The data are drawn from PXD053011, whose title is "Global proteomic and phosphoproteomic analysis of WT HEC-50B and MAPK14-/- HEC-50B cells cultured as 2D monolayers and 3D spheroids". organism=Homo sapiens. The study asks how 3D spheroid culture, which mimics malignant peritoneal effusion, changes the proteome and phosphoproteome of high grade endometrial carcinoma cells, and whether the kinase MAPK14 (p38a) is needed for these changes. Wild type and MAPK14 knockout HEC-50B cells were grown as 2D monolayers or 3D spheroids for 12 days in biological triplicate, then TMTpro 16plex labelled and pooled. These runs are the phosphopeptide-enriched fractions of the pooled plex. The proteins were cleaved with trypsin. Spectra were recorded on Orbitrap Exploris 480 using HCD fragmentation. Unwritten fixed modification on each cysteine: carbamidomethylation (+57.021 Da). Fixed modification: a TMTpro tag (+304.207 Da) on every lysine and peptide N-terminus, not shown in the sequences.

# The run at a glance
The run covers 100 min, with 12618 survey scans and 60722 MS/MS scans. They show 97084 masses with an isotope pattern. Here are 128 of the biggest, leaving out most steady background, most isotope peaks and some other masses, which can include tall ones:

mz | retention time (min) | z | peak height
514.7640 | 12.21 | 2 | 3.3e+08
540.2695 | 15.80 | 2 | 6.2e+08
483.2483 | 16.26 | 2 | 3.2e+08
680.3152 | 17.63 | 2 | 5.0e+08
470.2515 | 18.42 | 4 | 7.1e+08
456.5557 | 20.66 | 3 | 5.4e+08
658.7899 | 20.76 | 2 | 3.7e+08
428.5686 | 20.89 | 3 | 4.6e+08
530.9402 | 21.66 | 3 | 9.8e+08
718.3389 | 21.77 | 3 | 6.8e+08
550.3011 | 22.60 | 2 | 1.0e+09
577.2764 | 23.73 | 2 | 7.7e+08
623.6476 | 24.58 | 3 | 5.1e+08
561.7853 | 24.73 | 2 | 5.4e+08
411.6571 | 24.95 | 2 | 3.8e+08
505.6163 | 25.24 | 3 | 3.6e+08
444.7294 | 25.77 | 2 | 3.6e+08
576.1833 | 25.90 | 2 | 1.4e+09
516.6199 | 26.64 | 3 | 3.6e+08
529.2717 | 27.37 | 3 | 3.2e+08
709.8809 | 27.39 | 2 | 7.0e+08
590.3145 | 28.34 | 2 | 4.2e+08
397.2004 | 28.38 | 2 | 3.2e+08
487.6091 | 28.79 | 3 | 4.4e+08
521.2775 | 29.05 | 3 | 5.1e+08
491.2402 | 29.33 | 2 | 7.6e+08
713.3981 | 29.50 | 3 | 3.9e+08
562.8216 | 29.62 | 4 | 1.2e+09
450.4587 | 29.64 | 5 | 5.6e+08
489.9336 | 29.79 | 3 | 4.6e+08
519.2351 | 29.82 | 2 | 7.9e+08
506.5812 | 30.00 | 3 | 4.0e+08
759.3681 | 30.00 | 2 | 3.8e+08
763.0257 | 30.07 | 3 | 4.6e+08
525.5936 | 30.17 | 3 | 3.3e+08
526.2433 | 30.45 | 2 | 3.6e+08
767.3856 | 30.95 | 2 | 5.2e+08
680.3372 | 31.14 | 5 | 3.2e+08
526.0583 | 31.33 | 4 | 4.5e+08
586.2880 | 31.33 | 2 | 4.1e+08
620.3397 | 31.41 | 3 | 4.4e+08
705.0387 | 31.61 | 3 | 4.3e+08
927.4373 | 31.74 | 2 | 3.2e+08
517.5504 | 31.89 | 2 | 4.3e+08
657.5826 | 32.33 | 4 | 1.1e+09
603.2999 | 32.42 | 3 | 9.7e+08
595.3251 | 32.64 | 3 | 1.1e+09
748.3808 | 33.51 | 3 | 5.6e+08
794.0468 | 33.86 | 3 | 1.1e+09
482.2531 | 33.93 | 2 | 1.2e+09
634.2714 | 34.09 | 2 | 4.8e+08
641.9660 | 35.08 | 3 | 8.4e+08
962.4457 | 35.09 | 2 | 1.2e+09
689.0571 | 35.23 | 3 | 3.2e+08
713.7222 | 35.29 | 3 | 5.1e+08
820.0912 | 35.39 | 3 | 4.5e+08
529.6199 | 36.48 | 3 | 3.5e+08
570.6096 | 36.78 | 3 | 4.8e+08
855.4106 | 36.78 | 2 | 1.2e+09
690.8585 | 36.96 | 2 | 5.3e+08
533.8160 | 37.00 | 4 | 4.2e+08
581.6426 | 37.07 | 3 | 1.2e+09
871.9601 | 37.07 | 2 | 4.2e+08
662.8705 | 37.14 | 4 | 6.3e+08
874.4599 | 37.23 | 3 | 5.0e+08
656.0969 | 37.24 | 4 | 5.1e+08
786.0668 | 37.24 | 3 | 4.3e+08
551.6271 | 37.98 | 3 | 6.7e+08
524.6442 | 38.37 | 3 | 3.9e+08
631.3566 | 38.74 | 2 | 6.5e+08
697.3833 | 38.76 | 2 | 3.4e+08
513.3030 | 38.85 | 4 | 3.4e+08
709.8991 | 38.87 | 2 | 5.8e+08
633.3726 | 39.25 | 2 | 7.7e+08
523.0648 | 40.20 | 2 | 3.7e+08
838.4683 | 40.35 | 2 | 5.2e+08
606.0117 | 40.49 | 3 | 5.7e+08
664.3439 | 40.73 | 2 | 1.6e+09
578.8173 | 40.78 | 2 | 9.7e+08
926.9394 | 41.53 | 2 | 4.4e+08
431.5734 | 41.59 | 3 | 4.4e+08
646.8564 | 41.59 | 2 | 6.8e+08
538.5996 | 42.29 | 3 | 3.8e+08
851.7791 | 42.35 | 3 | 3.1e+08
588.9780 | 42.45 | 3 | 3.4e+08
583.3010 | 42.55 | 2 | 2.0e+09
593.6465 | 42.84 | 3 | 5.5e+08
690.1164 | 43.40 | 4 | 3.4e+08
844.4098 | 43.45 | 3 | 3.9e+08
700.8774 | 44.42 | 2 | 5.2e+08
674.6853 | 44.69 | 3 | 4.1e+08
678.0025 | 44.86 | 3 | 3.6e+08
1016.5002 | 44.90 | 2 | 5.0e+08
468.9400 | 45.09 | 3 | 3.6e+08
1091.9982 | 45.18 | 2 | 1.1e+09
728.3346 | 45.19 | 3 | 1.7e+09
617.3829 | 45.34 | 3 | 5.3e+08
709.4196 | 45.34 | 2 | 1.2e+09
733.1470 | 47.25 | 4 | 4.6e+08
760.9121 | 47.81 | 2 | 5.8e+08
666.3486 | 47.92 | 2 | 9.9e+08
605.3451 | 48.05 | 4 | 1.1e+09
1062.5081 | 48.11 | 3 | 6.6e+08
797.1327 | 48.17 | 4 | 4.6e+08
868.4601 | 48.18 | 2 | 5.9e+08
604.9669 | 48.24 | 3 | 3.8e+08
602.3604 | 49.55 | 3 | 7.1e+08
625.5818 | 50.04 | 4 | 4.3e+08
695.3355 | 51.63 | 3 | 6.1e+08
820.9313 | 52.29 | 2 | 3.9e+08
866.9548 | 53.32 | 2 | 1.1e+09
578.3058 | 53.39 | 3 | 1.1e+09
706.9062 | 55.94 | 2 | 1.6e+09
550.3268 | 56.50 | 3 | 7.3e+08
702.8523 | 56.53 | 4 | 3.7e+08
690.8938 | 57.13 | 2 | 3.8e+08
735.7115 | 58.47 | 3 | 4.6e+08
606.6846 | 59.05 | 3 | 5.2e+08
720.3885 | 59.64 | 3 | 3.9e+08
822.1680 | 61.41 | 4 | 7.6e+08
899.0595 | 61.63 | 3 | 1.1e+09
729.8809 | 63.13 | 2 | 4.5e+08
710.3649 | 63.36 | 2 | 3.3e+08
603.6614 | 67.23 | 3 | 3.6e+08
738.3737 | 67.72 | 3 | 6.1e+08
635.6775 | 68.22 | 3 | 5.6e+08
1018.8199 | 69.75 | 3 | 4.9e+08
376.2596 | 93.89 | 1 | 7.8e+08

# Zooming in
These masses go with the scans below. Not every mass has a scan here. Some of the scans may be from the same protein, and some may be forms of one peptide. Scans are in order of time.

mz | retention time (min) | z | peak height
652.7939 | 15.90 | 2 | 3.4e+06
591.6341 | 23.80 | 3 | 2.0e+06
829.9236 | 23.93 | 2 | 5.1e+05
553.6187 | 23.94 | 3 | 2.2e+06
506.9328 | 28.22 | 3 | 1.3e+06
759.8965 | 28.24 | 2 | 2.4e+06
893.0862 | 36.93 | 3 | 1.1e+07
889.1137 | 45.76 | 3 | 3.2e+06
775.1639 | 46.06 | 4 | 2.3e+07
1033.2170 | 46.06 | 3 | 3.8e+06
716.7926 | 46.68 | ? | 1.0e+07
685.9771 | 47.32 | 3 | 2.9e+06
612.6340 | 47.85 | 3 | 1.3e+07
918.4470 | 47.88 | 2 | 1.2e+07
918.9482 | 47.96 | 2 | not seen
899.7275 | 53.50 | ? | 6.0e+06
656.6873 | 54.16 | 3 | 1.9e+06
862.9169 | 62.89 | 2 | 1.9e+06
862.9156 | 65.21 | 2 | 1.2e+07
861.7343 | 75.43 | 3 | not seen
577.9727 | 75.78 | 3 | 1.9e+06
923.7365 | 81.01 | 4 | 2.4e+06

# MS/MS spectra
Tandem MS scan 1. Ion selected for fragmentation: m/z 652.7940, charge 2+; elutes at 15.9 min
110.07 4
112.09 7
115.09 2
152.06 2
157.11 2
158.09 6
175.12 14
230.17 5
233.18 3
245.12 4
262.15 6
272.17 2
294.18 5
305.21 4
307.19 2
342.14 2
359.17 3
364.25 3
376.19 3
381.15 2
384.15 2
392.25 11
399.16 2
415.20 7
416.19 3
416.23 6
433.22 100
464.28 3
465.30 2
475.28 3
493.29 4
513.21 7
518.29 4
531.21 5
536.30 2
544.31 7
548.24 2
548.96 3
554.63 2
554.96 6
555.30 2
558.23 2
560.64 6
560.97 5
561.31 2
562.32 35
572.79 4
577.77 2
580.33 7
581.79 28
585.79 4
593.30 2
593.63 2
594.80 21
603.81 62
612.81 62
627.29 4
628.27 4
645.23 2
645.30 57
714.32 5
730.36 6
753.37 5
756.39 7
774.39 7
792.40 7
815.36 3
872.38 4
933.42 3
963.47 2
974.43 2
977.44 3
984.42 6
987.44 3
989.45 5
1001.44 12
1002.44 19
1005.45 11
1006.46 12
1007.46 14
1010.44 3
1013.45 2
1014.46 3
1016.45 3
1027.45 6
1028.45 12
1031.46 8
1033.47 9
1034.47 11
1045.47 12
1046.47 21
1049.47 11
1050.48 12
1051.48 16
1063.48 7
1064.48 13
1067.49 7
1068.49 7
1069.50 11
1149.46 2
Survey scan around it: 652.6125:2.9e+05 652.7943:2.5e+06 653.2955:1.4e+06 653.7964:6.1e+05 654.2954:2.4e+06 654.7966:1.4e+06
Suggested sequence: STS[Phospho]PDGNSR [confident, 99%]
Protein: Inactive tyrosine-protein kinase PRAG1 (PRAG1, Q86YV5)
Assigned peaks: y4 (433.22), precursor-H3PO4++ (603.81), y6 (645.30), b3-H3PO4 (562.32), y1 (175.12), b1 (392.25), imm. R-NH3 (112.09), b5-H3PO4 (774.39), y4-H2O (415.20), y2 (262.15), y1-NH3 (158.09), y5-NH3 (531.21), y7-H3PO4 (714.32), y2-NH3 (245.12), y6-NH3 (628.27), y6-H2O (627.29), cleaved tag (305.21), b2 (493.29), b5 (872.38), y3-NH3 (359.17), y4-NH3 (416.19), y3 (376.19), y8-H3PO4 (815.36), b2-H2O (475.28), a1 (364.25), internal-PDGN (384.15), y5 (548.24), y1-H2O (157.11), a2 (465.30)

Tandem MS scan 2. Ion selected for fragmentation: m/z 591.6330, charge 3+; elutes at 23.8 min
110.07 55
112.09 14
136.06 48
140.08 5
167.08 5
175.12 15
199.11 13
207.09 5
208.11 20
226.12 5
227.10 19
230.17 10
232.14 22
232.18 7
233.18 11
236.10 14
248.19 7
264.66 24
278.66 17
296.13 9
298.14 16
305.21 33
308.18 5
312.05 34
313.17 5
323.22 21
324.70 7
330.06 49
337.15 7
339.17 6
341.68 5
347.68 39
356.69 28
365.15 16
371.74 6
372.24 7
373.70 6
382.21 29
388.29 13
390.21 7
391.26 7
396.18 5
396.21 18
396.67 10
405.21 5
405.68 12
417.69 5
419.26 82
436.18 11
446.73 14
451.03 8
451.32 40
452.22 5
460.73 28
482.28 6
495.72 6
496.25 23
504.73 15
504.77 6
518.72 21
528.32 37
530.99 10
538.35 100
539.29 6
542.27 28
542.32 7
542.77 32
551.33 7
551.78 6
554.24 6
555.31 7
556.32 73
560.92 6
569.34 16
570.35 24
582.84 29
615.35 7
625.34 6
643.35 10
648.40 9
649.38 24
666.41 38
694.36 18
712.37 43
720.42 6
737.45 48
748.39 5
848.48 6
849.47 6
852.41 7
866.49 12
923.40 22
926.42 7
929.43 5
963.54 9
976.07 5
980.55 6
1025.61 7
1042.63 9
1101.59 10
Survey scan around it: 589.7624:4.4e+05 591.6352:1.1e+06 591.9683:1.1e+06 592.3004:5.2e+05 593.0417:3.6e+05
Suggested sequence: NHSS[Phospho]PEAQSK [likely, 75%]; NHS[Phospho]SPEAQSK [unlikely, 20%]
Protein: Mitogen-activated protein kinase kinase kinase kinase 4 (MAP4K4, O95819)
Assigned peaks under the best match: y2 (538.35), b1 (419.26), b2 (556.32), imm. H (110.07), y4 (737.45), b4-H3PO4 (712.37), y1 (451.32), y3 (666.41), a2 (528.32), cleaved tag (305.21), b4-H3PO4++ (356.69), y3-NH3 (649.38), b6++ (518.72), internal-PE (227.10), b2++ (278.66), internal-PEA (298.14), internal-PE-CO (199.11), y5 (866.49), b4++ (405.68), b3 (643.35), b4-H2O++ (396.67), y3-H2O (648.40), y6 (963.54), y3-H2O++ (324.70), a3 (615.35), a1 (391.26), b3-H2O (625.34), y4-NH3 (720.42), b2-NH3 (539.29), y6++ (482.28), y5-H2O (848.48), b7++ (554.24), b5-H3PO4++ (405.21), b3-H2O++ (313.17)

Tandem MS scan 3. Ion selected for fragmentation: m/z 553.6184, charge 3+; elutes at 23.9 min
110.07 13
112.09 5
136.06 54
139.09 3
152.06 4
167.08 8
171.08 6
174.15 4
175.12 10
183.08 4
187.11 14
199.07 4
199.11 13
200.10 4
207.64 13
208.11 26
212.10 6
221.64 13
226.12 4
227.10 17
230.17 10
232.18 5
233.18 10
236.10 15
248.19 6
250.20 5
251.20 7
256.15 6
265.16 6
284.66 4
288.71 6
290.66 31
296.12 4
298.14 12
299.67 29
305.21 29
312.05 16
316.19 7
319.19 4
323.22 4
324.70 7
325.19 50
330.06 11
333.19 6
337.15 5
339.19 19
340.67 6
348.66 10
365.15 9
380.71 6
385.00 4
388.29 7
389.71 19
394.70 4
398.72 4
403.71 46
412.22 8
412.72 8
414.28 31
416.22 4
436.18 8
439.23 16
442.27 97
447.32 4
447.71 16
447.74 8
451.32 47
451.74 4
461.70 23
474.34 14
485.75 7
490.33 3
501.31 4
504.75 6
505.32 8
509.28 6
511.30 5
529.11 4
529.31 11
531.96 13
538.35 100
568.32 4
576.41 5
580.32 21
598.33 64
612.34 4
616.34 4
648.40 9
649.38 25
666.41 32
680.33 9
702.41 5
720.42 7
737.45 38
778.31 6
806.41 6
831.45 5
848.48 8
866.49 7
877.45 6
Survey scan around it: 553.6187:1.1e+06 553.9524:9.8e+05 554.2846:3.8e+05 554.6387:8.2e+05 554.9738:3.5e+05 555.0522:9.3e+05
Suggested sequence: HSS[Phospho]PEAQSK [confident, 98%]
Protein: Mitogen-activated protein kinase kinase kinase kinase 4 (MAP4K4, O95819)
Assigned peaks: y2 (538.35), b1 (442.27), b3-H3PO4 (598.33), y1 (451.32), y4 (737.45), y3 (666.41), a1 (414.28), cleaved tag (305.21), b3-H3PO4++ (299.67), y3-NH3 (649.38), b5++ (461.70), internal-PE (227.10), imm. H (110.07), b1++ (221.64), internal-PE-CO (199.11), internal-PEA (298.14), b2 (529.31), b3++ (348.66), y3-H2O (648.40), y5-H2O (848.48), b5-H3PO4++ (412.72), y3-H2O++ (324.70), y4-NH3 (720.42), y5 (866.49), b2++ (265.16), b2-H2O++ (256.15), b2-H2O (511.30), a2 (501.31), internal-AQ (200.10)

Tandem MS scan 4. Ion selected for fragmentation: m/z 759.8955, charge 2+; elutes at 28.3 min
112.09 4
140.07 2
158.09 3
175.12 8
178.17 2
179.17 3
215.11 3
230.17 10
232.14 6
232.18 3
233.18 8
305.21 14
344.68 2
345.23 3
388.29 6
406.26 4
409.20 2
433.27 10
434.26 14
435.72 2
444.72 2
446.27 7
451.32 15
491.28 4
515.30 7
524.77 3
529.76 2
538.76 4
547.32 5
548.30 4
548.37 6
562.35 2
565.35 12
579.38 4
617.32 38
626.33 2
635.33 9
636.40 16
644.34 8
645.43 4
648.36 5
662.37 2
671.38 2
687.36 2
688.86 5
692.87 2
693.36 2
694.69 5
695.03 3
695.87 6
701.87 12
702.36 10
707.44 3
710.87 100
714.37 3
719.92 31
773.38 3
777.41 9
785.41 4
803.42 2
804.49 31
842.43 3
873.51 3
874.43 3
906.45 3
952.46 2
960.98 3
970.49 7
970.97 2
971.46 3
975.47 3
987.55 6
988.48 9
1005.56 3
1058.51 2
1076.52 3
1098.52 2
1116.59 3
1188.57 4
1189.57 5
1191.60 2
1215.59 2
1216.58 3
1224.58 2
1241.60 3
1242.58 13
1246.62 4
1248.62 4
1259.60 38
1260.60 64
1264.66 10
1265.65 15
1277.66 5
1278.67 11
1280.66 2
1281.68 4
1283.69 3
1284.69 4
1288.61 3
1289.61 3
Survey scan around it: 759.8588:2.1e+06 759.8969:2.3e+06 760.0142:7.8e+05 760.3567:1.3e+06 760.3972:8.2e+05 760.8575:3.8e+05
Suggested sequence: EGGS[Phospho]PAGQK [confident, 99%]
Protein: Protein mono-ADP-ribosyltransferase PARP14 (PARP14, Q460N5)
Assigned peaks: b4-H3PO4 (617.32), y5 (804.49), y3 (636.40), y1 (451.32), cleaved tag (305.21), b1 (434.26), b8-H3PO4 (970.49), y8-H3PO4 (987.55), b6-H3PO4 (785.41), b3 (548.30), a1 (406.26), y2 (579.38), b2 (491.28), y4 (707.44), b7-H3PO4 (842.43), y6-H3PO4 (873.51), b5-H3PO4 (714.37), y2-NH3 (562.35)

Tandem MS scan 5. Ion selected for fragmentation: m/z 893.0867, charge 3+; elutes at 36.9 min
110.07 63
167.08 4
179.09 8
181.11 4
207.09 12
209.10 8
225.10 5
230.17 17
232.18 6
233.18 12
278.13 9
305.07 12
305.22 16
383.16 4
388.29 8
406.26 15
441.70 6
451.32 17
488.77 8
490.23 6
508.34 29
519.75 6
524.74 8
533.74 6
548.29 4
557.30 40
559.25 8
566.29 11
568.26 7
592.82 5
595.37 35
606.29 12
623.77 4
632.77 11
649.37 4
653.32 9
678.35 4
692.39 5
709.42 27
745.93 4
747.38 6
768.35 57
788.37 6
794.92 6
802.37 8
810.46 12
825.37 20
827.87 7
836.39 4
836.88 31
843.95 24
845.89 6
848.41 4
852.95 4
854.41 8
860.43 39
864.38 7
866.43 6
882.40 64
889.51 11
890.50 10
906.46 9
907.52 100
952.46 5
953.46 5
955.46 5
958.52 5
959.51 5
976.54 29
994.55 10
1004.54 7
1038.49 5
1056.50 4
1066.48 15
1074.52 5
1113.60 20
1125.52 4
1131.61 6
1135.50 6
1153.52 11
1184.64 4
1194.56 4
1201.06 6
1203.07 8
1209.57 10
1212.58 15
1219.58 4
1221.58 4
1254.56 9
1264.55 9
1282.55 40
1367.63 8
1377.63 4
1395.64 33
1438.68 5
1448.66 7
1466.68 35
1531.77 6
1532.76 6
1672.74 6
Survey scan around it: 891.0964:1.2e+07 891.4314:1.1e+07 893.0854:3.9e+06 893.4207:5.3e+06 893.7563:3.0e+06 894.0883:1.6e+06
Suggested sequence: TCSDGGPSSELAHS[Phospho]PTNSGK [confident, 99%]
Protein: Inactive tyrosine-protein kinase PRAG1 (PRAG1, Q86YV5)
Assigned peaks: y6 (907.52), b6 (882.40), imm. H (110.07), b4 (768.35), y8-H3PO4++ (557.30), b10 (1282.55), precursor-H3PO4+++ (860.43), y3 (595.37), b12 (1466.68), b11 (1395.64), b14-H3PO4++ (836.88), y7-H3PO4 (976.54), y2 (508.34), y4 (709.42), b5 (825.37), y8-H3PO4 (1113.60), y1 (451.32), cleaved tag (305.22), b8 (1066.48), b1 (406.26), y8++ (606.29), y5 (810.46), internal-HS[Phospho] (305.07), y6-H2O (889.51), b2 (566.29), b9 (1153.52), y6-NH3 (890.50), a10 (1254.56), b10-H2O (1264.55), b3 (653.32), internal-AH (209.10), y7-H3PO4++ (488.77), b13++ (802.37), b12-H2O (1448.66), b6-H2O (864.38), b9-H2O (1135.50), y9-H3PO4++ (592.82), y7 (1074.52), a12 (1438.68), a8 (1038.49), y4-NH3 (692.39), internal-AH-CO (181.11), a9 (1125.52), y9-H3PO4 (1184.64), b11-H2O (1377.63), y10-H3PO4++ (649.37), y8-NH3 (1194.56), y7-H2O (1056.50)

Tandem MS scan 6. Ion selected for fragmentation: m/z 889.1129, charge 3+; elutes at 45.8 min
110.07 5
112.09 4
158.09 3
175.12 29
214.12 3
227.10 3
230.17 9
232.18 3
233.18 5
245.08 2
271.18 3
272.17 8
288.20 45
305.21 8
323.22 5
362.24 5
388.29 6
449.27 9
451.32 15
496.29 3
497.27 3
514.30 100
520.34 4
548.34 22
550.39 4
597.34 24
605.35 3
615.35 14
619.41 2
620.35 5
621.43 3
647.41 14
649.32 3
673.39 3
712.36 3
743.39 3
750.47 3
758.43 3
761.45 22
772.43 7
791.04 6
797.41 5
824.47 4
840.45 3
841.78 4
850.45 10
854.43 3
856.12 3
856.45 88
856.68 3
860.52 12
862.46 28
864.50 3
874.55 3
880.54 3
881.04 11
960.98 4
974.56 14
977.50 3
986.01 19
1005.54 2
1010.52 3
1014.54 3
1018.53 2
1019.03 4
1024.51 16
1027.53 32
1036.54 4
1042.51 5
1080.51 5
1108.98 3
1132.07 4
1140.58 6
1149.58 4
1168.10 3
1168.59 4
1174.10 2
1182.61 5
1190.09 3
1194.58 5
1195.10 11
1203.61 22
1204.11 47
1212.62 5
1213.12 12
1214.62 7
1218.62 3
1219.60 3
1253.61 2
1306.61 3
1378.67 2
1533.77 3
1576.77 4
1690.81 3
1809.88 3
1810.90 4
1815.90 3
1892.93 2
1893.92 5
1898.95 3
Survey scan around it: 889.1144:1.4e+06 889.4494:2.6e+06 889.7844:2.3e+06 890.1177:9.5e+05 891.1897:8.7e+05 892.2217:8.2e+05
Suggested sequence: GSVVNVNPTNTRPQSDT[Phospho]PEIR [probable, 95%]; GSVVNVNPTNTRPQS[Phospho]DTPEIR [unlikely, 5%]
Protein: Mitogen-activated protein kinase kinase kinase kinase 4 (MAP4K4, O95819)
Assigned peaks under the best match: y4 (514.30), precursor-H3PO4+++ (856.45), y2 (288.20), b17-H3PO4++ (1027.53), y1 (175.12), y5-H3PO4 (597.34), b5 (761.45), b3 (548.34), b16++ (986.01), y9-H3PO4 (1024.51), b4 (647.41), b7 (974.56), b6 (860.52), b2 (449.27), cleaved tag (305.21), b12++ (772.43), b19-H3PO4++ (1140.58), y14-H3PO4++ (797.41), b1 (362.24), y17-H3PO4++ (960.98), a3 (520.34), imm. R-NH3 (112.09), y2-NH3 (271.18), y4-NH3 (497.27), y18-H3PO4++ (1010.52), internal-VN (214.12), y4-H2O (496.29), y6-H3PO4 (712.36), b16-NH3++ (977.50), y15-H3PO4++ (854.43), y1-NH3 (158.09), internal-PE (227.10), a4 (619.41)

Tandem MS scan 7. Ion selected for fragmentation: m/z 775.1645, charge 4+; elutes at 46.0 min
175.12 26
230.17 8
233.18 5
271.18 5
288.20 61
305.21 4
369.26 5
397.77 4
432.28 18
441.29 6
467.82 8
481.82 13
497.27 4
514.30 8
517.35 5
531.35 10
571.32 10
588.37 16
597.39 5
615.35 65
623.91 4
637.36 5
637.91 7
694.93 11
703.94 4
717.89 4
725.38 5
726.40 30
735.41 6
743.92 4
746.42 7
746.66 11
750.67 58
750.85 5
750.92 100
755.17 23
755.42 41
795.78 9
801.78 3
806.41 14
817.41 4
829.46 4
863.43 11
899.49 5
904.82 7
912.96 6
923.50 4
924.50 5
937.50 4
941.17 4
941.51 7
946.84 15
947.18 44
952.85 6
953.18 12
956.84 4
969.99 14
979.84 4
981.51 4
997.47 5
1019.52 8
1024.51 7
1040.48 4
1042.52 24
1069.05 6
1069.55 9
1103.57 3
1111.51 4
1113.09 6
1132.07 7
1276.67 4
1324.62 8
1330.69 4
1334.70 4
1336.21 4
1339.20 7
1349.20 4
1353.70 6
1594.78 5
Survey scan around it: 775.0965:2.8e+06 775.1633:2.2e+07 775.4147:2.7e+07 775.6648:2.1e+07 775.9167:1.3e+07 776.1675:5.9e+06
Against scan 6, this peptide measures about 432.31 Da heavier. Shared peaks include that scan's y1, y2 and y4.
Suggested sequence: KGS[Phospho]VVNVNPTNTRPQSDTPEIR [confident, 99%]
Protein: Mitogen-activated protein kinase kinase kinase kinase 4 (MAP4K4, O95819)
Assigned peaks: precursor-H3PO4++++ isotope (750.92), y5 (615.35), y2 (288.20), precursor-H3PO4++++ (750.67), y1 (175.12), y9 (1042.52), b3-H3PO4++ (432.28), b6-H3PO4++ (588.37), y14++ (806.41), y17++ (969.99), b4-H3PO4++ (481.82), y15++ (863.43), b8-H3PO4++ (694.93), b5-H3PO4++ (531.35), y19++ isotope (1069.55), y18++ (1019.52), y4 (514.30), b12-H2O++ (941.51), y21-H3PO4++ (1132.07), b7-H3PO4++ (637.91), y9-H2O (1024.51), y16++ (912.96), y19++ (1069.05), b8-NH3++ (735.41), b6++ (637.36), b1++ (369.26), y2-NH3 (271.18), y14-NH3 (1594.78), cleaved tag (305.21), b2++ (397.77), b8++ (743.92), y7 (817.41), y4-NH3 (497.27), y20-H3PO4++ (1103.57)

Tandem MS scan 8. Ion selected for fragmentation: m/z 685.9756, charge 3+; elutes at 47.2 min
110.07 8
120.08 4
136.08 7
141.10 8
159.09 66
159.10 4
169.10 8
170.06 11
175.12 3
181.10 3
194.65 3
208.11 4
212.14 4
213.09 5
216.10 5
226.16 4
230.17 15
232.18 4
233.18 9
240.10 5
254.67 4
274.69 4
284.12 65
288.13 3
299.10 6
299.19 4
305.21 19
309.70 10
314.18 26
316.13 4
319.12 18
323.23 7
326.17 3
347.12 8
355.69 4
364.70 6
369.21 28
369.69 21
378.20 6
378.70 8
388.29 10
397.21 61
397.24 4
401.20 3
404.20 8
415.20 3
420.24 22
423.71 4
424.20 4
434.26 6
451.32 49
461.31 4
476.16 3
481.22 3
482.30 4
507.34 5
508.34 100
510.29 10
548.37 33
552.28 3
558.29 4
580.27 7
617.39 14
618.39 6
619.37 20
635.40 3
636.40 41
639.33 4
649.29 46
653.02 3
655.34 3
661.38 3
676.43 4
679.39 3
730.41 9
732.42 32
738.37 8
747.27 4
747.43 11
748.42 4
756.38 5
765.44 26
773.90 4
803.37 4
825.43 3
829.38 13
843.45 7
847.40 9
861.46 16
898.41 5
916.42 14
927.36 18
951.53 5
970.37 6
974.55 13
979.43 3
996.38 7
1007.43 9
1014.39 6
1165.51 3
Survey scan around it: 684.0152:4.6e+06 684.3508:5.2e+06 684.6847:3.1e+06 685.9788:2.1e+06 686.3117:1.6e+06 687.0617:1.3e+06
Suggested sequence: DCS[Phospho]PTCWEQGK [confident, 99%]
Protein: Inactive tyrosine-protein kinase PRAG1 (PRAG1, Q86YV5)
Assigned peaks: y2 (508.34), imm. W (159.09), y1 (451.32), b3-H3PO4 (649.29), y3 (636.40), y4 (765.44), b1 (420.24), y3-NH3 (619.37), cleaved tag (305.21), b5-H2O (927.36), y4-H2O (747.43), b5-H3PO4 (847.40), b6-H3PO4 (1007.43), b2 (580.27), y3-H2O (618.39), y5 (951.53), y4-NH3 (748.42), b3 (747.27), y2++ (254.67), y1++ (226.16), internal-CWE (476.16), a2 (552.28)

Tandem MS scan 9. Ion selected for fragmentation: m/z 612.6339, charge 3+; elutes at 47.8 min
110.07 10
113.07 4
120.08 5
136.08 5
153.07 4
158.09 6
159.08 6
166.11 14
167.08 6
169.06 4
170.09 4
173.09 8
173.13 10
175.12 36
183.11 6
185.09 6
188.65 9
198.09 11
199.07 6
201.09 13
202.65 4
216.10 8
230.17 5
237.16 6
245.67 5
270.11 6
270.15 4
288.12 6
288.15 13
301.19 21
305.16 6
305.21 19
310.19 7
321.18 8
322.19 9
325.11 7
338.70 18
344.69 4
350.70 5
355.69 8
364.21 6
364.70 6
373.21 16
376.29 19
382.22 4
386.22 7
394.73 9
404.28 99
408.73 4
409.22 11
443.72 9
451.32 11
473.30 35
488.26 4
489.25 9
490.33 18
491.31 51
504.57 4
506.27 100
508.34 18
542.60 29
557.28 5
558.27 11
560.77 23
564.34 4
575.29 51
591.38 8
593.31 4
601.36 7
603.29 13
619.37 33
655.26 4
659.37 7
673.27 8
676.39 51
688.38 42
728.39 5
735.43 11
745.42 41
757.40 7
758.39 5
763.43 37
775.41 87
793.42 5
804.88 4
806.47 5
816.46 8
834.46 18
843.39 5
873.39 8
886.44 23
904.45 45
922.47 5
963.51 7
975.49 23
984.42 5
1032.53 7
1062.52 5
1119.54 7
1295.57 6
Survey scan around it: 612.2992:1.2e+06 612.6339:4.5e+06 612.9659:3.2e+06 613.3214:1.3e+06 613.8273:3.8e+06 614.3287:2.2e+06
Suggested sequence: VSQGSAESLS[Phospho]PSFR [confident, 99%]
Protein: Inactive tyrosine-protein kinase PRAG1 (PRAG1, Q86YV5)
Assigned peaks: y4 (506.27), b1 (404.28), y7-H3PO4 (775.41), b2 (491.31), y5-H3PO4 (575.29), b4 (676.39), y8-H3PO4 (904.45), y6-H3PO4 (688.38), b5-H2O (745.42), b5 (763.43), y1 (175.12), b2-H2O (473.30), b3 (619.37), y9-H3PO4 (975.49), cleaved tag (305.21), a1 (376.29), b6 (834.46), y5-H3PO4++ (288.15), internal-AE (201.09), internal-SQ-H2O (198.09), y3 (409.22), a5 (735.43), y4-NH3 (489.25), y2 (322.19), internal-AE-CO (173.09), y7 (873.39), internal-SQ (216.10), y5 (673.27), b6-H2O (816.46), a3 (591.38), b7 (963.51), b3-H2O (601.36), y11-H3PO4 (1119.54), b4-NH3 (659.37), b8-H2O (1032.53), y1-NH3 (158.09), y2-NH3 (305.16), internal-PS (185.09), internal-SAE (288.12), internal-SA (159.08), internal-SAE-H2O (270.11), internal-PS-H2O (167.08), imm. F (120.08), y10-H3PO4 (1062.52), a6 (806.47), y8-H2O (984.42), y6-H3PO4++ (344.69), y4-H2O (488.26), y5-H2O (655.26)

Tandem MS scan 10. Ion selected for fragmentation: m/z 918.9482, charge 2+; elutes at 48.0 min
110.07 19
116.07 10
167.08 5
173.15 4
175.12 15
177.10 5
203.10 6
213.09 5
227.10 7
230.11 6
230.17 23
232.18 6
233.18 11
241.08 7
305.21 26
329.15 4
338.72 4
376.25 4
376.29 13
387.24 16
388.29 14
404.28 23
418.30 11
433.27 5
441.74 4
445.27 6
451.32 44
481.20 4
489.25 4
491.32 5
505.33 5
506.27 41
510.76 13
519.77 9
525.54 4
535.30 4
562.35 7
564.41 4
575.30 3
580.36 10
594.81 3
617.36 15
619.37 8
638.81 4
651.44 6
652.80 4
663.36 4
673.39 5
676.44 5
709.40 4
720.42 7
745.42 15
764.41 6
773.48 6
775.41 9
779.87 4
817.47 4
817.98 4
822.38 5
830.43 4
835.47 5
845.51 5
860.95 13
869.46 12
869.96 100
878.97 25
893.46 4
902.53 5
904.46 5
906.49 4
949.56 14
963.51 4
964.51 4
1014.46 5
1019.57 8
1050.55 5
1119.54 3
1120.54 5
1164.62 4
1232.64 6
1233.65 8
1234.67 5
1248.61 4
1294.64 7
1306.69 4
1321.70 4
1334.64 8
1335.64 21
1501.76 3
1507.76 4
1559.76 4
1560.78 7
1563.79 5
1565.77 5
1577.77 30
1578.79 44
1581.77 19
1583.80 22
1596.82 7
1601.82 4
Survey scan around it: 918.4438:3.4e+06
Suggested sequence: VSQGSAESLS[Phospho]PSFR via the M+1 peak [probable, 95%]
Protein: Inactive tyrosine-protein kinase PRAG1 (PRAG1, Q86YV5)
Assigned peaks: precursor-H3PO4++ isotope (869.96), y4 (506.27), cleaved tag (305.21), b1 (404.28), y13-H3PO4 isotope (1335.64), y1 (175.12), b5-H2O (745.42), a1 (376.29), precursor-H3PO4++ (869.46), y7-H3PO4 (775.41), y13-H3PO4 (1334.64), b3 (619.37), b10-H3PO4 isotope (1233.65), b10-H3PO4 (1232.64), b13-H3PO4 (1563.79), b2 (491.32), y11-H3PO4 isotope (1120.54), b8 (1050.55), y8-H3PO4 (904.46), y4-NH3 (489.25), b7 isotope (964.51), b7 (963.51), y5-H3PO4 (575.30), y11-H3PO4 (1119.54)

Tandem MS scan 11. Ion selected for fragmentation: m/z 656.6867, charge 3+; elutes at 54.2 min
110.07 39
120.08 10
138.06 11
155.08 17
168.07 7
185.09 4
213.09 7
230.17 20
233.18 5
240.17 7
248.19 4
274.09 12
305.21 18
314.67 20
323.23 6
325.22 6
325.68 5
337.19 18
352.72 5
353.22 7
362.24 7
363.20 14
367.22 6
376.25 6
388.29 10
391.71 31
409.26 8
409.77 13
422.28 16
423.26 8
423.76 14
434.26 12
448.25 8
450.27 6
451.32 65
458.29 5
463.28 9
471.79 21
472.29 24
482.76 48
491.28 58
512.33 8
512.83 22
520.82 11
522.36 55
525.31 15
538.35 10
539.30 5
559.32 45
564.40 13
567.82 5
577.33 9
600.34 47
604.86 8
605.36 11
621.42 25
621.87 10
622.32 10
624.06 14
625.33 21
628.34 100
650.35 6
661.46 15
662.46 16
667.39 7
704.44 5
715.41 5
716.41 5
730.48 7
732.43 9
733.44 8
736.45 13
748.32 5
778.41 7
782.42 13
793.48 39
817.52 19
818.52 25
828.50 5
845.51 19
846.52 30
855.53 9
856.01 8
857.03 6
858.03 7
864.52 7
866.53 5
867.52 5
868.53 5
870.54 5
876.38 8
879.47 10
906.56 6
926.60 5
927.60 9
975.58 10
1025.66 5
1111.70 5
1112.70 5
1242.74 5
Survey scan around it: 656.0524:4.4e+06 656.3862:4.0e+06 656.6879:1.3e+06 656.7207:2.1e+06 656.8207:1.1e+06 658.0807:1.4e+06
Suggested sequence: GEHPGLS[Phospho]IGDVAK [confident, 99%]
Protein: High mobility group protein B1 (HMGB1, P09429) (or a close relative)
Assigned peaks: b3 (628.34), y1 (451.32), b2 (491.28), y2 (522.36), b7-H3PO4++ (482.76), a3 (600.34), imm. H (110.07), y5 (793.48), b5++ (391.71), y3 (621.42), b10-H3PO4++ (625.33), b3++ (314.67), cleaved tag (305.21), internal-PG (155.08), b4++ (363.20), y4 (736.45), b5 (782.42), y10-H3PO4++ (621.87), y7-H3PO4 (975.58), a2 (463.28), b6++ (448.25), b1 (362.24), y6 (906.56), y10-H3PO4 (1242.74), b8-H3PO4++ (539.30), b9-H3PO4++ (567.82)

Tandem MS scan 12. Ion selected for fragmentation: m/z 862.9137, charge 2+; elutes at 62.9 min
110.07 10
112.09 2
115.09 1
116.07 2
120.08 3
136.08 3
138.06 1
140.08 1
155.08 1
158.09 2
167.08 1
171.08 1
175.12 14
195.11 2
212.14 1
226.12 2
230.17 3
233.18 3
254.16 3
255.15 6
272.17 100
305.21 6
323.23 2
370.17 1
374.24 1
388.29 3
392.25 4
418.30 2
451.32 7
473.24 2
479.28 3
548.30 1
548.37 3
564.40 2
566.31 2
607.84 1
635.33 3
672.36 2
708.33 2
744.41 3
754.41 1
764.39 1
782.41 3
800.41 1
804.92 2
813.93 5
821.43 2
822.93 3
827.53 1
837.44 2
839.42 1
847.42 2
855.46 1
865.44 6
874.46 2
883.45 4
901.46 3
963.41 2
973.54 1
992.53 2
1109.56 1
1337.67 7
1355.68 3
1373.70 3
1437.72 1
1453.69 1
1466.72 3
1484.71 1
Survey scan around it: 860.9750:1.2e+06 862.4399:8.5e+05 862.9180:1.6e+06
Suggested sequence: SSSS[Phospho]FTPFIDPR [likely, 80%]; SSSSFT[Phospho]PFIDPR [unlikely, 15%]; SSS[Phospho]SFTPFIDPR [unlikely, 5%]
Protein: Mitogen-activated protein kinase kinase kinase kinase 4 (MAP4K4, O95819)
Assigned peaks under the best match: y2 (272.17), y1 (175.12), y2-NH3 (255.15), cleaved tag (305.21), precursor-H3PO4++ (813.93), b1 (392.25), b6-H3PO4 (883.45), b5-H3PO4 (782.41), b4-H3PO4 (635.33), b2 (479.28), y2-H2O (254.16), y6 (744.41), b10-H3PO4 (1355.68), imm. F (120.08), b3 (566.31), y8 (992.53), internal-PFID (473.24), y1-NH3 (158.09), b6-H2O (963.41), imm. R-NH3 (112.09), b3-H2O (548.30), y3-NH3 (370.17)

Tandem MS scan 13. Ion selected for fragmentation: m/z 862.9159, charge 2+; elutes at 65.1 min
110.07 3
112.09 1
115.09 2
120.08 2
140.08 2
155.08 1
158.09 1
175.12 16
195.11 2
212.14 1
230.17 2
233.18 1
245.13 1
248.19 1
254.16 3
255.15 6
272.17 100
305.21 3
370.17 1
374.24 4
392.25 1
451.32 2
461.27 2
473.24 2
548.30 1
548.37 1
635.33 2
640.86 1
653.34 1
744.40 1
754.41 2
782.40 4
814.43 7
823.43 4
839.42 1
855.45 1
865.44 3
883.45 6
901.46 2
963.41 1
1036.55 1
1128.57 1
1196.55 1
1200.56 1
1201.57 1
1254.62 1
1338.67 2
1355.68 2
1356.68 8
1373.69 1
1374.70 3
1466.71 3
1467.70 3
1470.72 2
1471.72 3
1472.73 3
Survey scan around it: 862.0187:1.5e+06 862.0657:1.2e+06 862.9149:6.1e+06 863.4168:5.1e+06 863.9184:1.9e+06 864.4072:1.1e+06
Suggested sequence: SSSSFT[Phospho]PFIDPR [possible, 60%]; SS[Phospho]SSFTPFIDPR [unlikely, 15%]; SSS[Phospho]SFTPFIDPR [unlikely, 10%]; SSSS[Phospho]FTPFIDPR [unlikely, 5%]
Protein: Mitogen-activated protein kinase kinase kinase kinase 4 (MAP4K4, O95819)
Assigned peaks under the best match: y2 (272.17), y1 (175.12), y2-NH3 (255.15), b6-H3PO4 (883.45), b5-H2O (782.40), cleaved tag (305.21), y2-H2O (254.16), b10-H3PO4 (1355.68), internal-PFID (473.24), b4-H2O (635.33), imm. F (120.08), b2-H2O (461.27), b3-H2O (548.30), y1-NH3 (158.09), imm. R-NH3 (112.09), b1 (392.25), internal-PF (245.13), b6-H2O (963.41), b4 (653.34), y6 (744.40), y3-NH3 (370.17)

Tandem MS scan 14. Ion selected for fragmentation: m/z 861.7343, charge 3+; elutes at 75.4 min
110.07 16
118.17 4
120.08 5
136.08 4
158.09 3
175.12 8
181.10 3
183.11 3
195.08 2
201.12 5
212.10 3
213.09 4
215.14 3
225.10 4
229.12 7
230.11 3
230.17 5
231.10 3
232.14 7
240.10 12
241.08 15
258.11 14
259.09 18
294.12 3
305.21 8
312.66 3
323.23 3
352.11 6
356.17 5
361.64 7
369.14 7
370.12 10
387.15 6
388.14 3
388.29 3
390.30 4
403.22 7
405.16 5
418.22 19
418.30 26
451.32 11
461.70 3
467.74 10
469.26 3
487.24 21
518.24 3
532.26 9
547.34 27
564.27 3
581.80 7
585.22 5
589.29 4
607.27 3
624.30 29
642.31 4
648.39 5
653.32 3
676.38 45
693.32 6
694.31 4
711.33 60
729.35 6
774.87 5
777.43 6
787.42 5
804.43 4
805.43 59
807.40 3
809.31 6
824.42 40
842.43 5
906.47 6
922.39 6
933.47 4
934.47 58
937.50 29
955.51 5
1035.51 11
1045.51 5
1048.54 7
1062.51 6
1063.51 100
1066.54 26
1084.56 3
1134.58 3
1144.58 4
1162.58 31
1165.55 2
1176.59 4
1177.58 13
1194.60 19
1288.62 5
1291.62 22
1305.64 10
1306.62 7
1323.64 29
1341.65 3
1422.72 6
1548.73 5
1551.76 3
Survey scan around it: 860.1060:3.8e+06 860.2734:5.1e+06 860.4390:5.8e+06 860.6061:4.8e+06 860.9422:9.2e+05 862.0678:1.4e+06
Suggested sequence: IEEEEEVEQELLSHS[Phospho]WGR [confident, 99%]
Protein: Inactive tyrosine-protein kinase PRAG1 (PRAG1, Q86YV5)
Assigned peaks: b6 (1063.51), y6-H3PO4 (711.33), b4 (805.43), b5 (934.47), b3 (676.38), y7-H3PO4 (824.42), b7 (1162.58), y8-H3PO4 (937.50), y5-H3PO4 (624.30), y11-H3PO4 (1323.64), b2 (547.34), b1 (418.30), y9-H3PO4 (1066.54), b8 (1291.62), y4-H3PO4 (487.24), y3 (418.22), y10-H3PO4 (1194.60), internal-EE (259.09), imm. H (110.07), internal-EE-H2O (241.08), internal-EQ (258.11), internal-EQ-H2O (240.10), a6 (1035.51), internal-EEE-H2O (370.12), y1 (175.12), cleaved tag (305.21), internal-EV (229.12), internal-EQE-H2O (369.14), y2 (232.14), y5++ (361.64), y6 (809.31), a5 (906.47), internal-EQE (387.15), y7 (922.39), a4 (777.43), y12-H3PO4 (1422.72), y4 (585.22), b10 (1548.73), b6-H2O (1045.51), y6++ (405.16), y6-H3PO4++ (356.17), internal-LS (201.12), a3 (648.39), b4-H2O (787.42), b7-H2O (1144.58), internal-SH (225.10), a1 (390.30), internal-EE-CO (231.10), y13-H3PO4 (1551.76), a7 (1134.58), y5-H3PO4++ (312.66), internal-EEE (388.14), y7++ (461.70), internal-LS-H2O (183.11), y1-NH3 (158.09), y8++ (518.24), y8-H3PO4++ (469.26), internal-EQ-CO (230.11)

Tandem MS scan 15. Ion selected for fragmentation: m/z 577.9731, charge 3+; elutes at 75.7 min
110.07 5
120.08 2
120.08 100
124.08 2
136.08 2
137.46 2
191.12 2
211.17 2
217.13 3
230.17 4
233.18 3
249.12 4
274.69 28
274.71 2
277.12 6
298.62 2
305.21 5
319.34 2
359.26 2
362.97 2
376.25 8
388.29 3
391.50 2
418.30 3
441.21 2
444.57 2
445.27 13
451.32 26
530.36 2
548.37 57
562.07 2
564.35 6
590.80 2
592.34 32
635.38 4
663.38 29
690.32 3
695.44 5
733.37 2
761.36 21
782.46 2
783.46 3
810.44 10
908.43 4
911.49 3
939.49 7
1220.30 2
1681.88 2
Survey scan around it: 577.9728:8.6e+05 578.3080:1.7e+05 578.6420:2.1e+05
Suggested sequence: AS[Phospho]FAFEFPK [confident, 99%]
Protein: Inactive tyrosine-protein kinase PRAG1 (PRAG1, Q86YV5)
Assigned peaks: imm. F (120.08), y2 (548.37), b3-H3PO4 (592.34), b4-H3PO4 (663.38), y2++ (274.69), y1 (451.32), b4 (761.36), b2-H3PO4 (445.27), b5-H3PO4 (810.44), b1 (376.25), b6-H3PO4 (939.49), internal-FE (277.12), y3 (695.44), cleaved tag (305.21), internal-FE-CO (249.12), b5 (908.43), b3 (690.32), a4 (733.37), y2-H2O (530.36)

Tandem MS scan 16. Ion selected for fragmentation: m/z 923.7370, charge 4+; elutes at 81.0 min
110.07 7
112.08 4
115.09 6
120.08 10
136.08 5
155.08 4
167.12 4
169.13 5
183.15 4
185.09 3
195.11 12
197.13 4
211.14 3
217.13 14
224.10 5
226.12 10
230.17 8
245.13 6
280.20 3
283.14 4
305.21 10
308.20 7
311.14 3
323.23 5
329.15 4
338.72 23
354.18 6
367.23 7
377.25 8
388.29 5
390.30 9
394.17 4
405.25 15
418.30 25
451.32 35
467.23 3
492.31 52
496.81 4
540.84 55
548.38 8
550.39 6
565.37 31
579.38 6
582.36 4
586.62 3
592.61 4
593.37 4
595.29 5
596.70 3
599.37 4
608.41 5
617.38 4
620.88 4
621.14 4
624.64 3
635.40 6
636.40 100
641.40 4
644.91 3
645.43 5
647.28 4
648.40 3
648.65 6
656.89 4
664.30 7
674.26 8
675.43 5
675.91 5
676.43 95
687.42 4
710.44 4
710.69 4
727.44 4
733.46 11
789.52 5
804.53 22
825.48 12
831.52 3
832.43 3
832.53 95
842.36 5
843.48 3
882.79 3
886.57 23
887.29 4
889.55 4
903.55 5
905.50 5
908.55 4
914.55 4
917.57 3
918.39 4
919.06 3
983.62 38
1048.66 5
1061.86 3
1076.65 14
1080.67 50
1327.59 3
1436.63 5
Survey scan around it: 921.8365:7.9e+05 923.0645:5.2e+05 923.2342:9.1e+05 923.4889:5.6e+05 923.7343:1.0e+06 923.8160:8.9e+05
Suggested sequence: LFAPVPFPSGSTEDVS[Phospho]PSGPQQPPPLPQK via the M+2 peak [possible, 50%]; LFAPVPFPS[Phospho]GSTEDVSPSGPQQPPPLPQK via the M+2 peak [unlikely, 15%]; LFAPVPFPSGS[Phospho]TEDVSPSGPQQPPPLPQK via the M+2 peak [unlikely, 10%]; LFAPVPFPSGSTEDVSPS[Phospho]GPQQPPPLPQK via the M+2 peak [unlikely, 10%]
Protein: Inactive tyrosine-protein kinase PRAG1 (PRAG1, Q86YV5)
Assigned peaks under the best match: b3 (636.40), y3 (676.43), b5 (832.53), y7++ (540.84), y6++ (492.31), y7 (1080.67), y6 (983.62), y1 (451.32), b2 (565.37), b1 (418.30), y5 (886.57), y3++ (338.72), a5 (804.53), internal-PPPL (405.25), internal-PF-CO (217.13), b7 (1076.65), internal-PP (195.11), b4 (733.46), cleaved tag (305.21), imm. F (120.08), internal-PQ (226.12), a1 (390.30), internal-PPL (308.20), y2 (579.38), internal-PQQ (354.18), internal-PF (245.13), a7 (1048.66), internal-PSGPQQ (595.29), a3 (608.41), internal-PV-CO (169.13), y4 (789.52), internal-PL-CO (183.15), internal-PP-CO (167.12), internal-PSGS (329.15), internal-GP (155.08), internal-PV (197.13), internal-GPQ (283.14), internal-PSGPQ (467.23), internal-PS (185.09), internal-PL (211.14)

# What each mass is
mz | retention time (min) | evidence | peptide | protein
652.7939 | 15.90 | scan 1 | STS[Phospho]PDGNSR | PRAG1
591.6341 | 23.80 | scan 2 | NHSS[Phospho]PEAQSK (site uncertain) | MAP4K4
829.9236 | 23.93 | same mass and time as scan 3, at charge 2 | HSS[Phospho]PEAQSK | MAP4K4
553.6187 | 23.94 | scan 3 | HSS[Phospho]PEAQSK | MAP4K4
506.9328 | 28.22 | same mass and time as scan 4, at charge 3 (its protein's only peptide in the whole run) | EGGS[Phospho]PAGQK | PARP14 (rests on one peptide)
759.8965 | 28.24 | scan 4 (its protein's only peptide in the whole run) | EGGS[Phospho]PAGQK | PARP14 (rests on one peptide)
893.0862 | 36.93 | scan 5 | TCSDGGPSSELAHS[Phospho]PTNSGK | PRAG1
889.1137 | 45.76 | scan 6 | GSVVNVNPTNTRPQSDT[Phospho]PEIR (site uncertain) | MAP4K4
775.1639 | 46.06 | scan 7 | KGS[Phospho]VVNVNPTNTRPQSDTPEIR | MAP4K4
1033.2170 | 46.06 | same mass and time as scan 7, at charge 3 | KGS[Phospho]VVNVNPTNTRPQSDTPEIR | MAP4K4
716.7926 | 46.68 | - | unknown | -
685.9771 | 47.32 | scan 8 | DCS[Phospho]PTCWEQGK | PRAG1
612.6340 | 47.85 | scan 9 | VSQGSAESLS[Phospho]PSFR | PRAG1
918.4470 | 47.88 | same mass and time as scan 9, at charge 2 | VSQGSAESLS[Phospho]PSFR | PRAG1
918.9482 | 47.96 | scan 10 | VSQGSAESLS[Phospho]PSFR via the M+1 peak | PRAG1
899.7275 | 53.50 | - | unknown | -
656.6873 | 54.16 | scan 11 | GEHPGLS[Phospho]IGDVAK | HMGB1 (or a close relative)
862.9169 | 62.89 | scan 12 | SSSS[Phospho]FTPFIDPR (site uncertain) | MAP4K4
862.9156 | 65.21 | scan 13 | SSSSFT[Phospho]PFIDPR (site uncertain) | MAP4K4
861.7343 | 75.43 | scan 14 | IEEEEEVEQELLSHS[Phospho]WGR | PRAG1
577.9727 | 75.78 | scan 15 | AS[Phospho]FAFEFPK | PRAG1
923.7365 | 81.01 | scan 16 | LFAPVPFPSGSTEDVS[Phospho]PSGPQQPPPLPQK via the M+2 peak (site uncertain) | PRAG1

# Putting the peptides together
- Scans 1, 5, 8, 9, 10, 14, 15 and 16: 7 peptides of Inactive tyrosine-protein kinase PRAG1 (PRAG1, Q86YV5). These scans cover residues 146-154, 283-293, 639-656, 695-703, 736-749, 769-788 and 790-818 of its 1406 residues.
- Scans 2, 3, 6, 7, 12 and 13: 5 peptides of Mitogen-activated protein kinase kinase kinase kinase 4 (MAP4K4, O95819). These scans cover residues 577-586, 852-863 and 898-919 of its 1239 residues.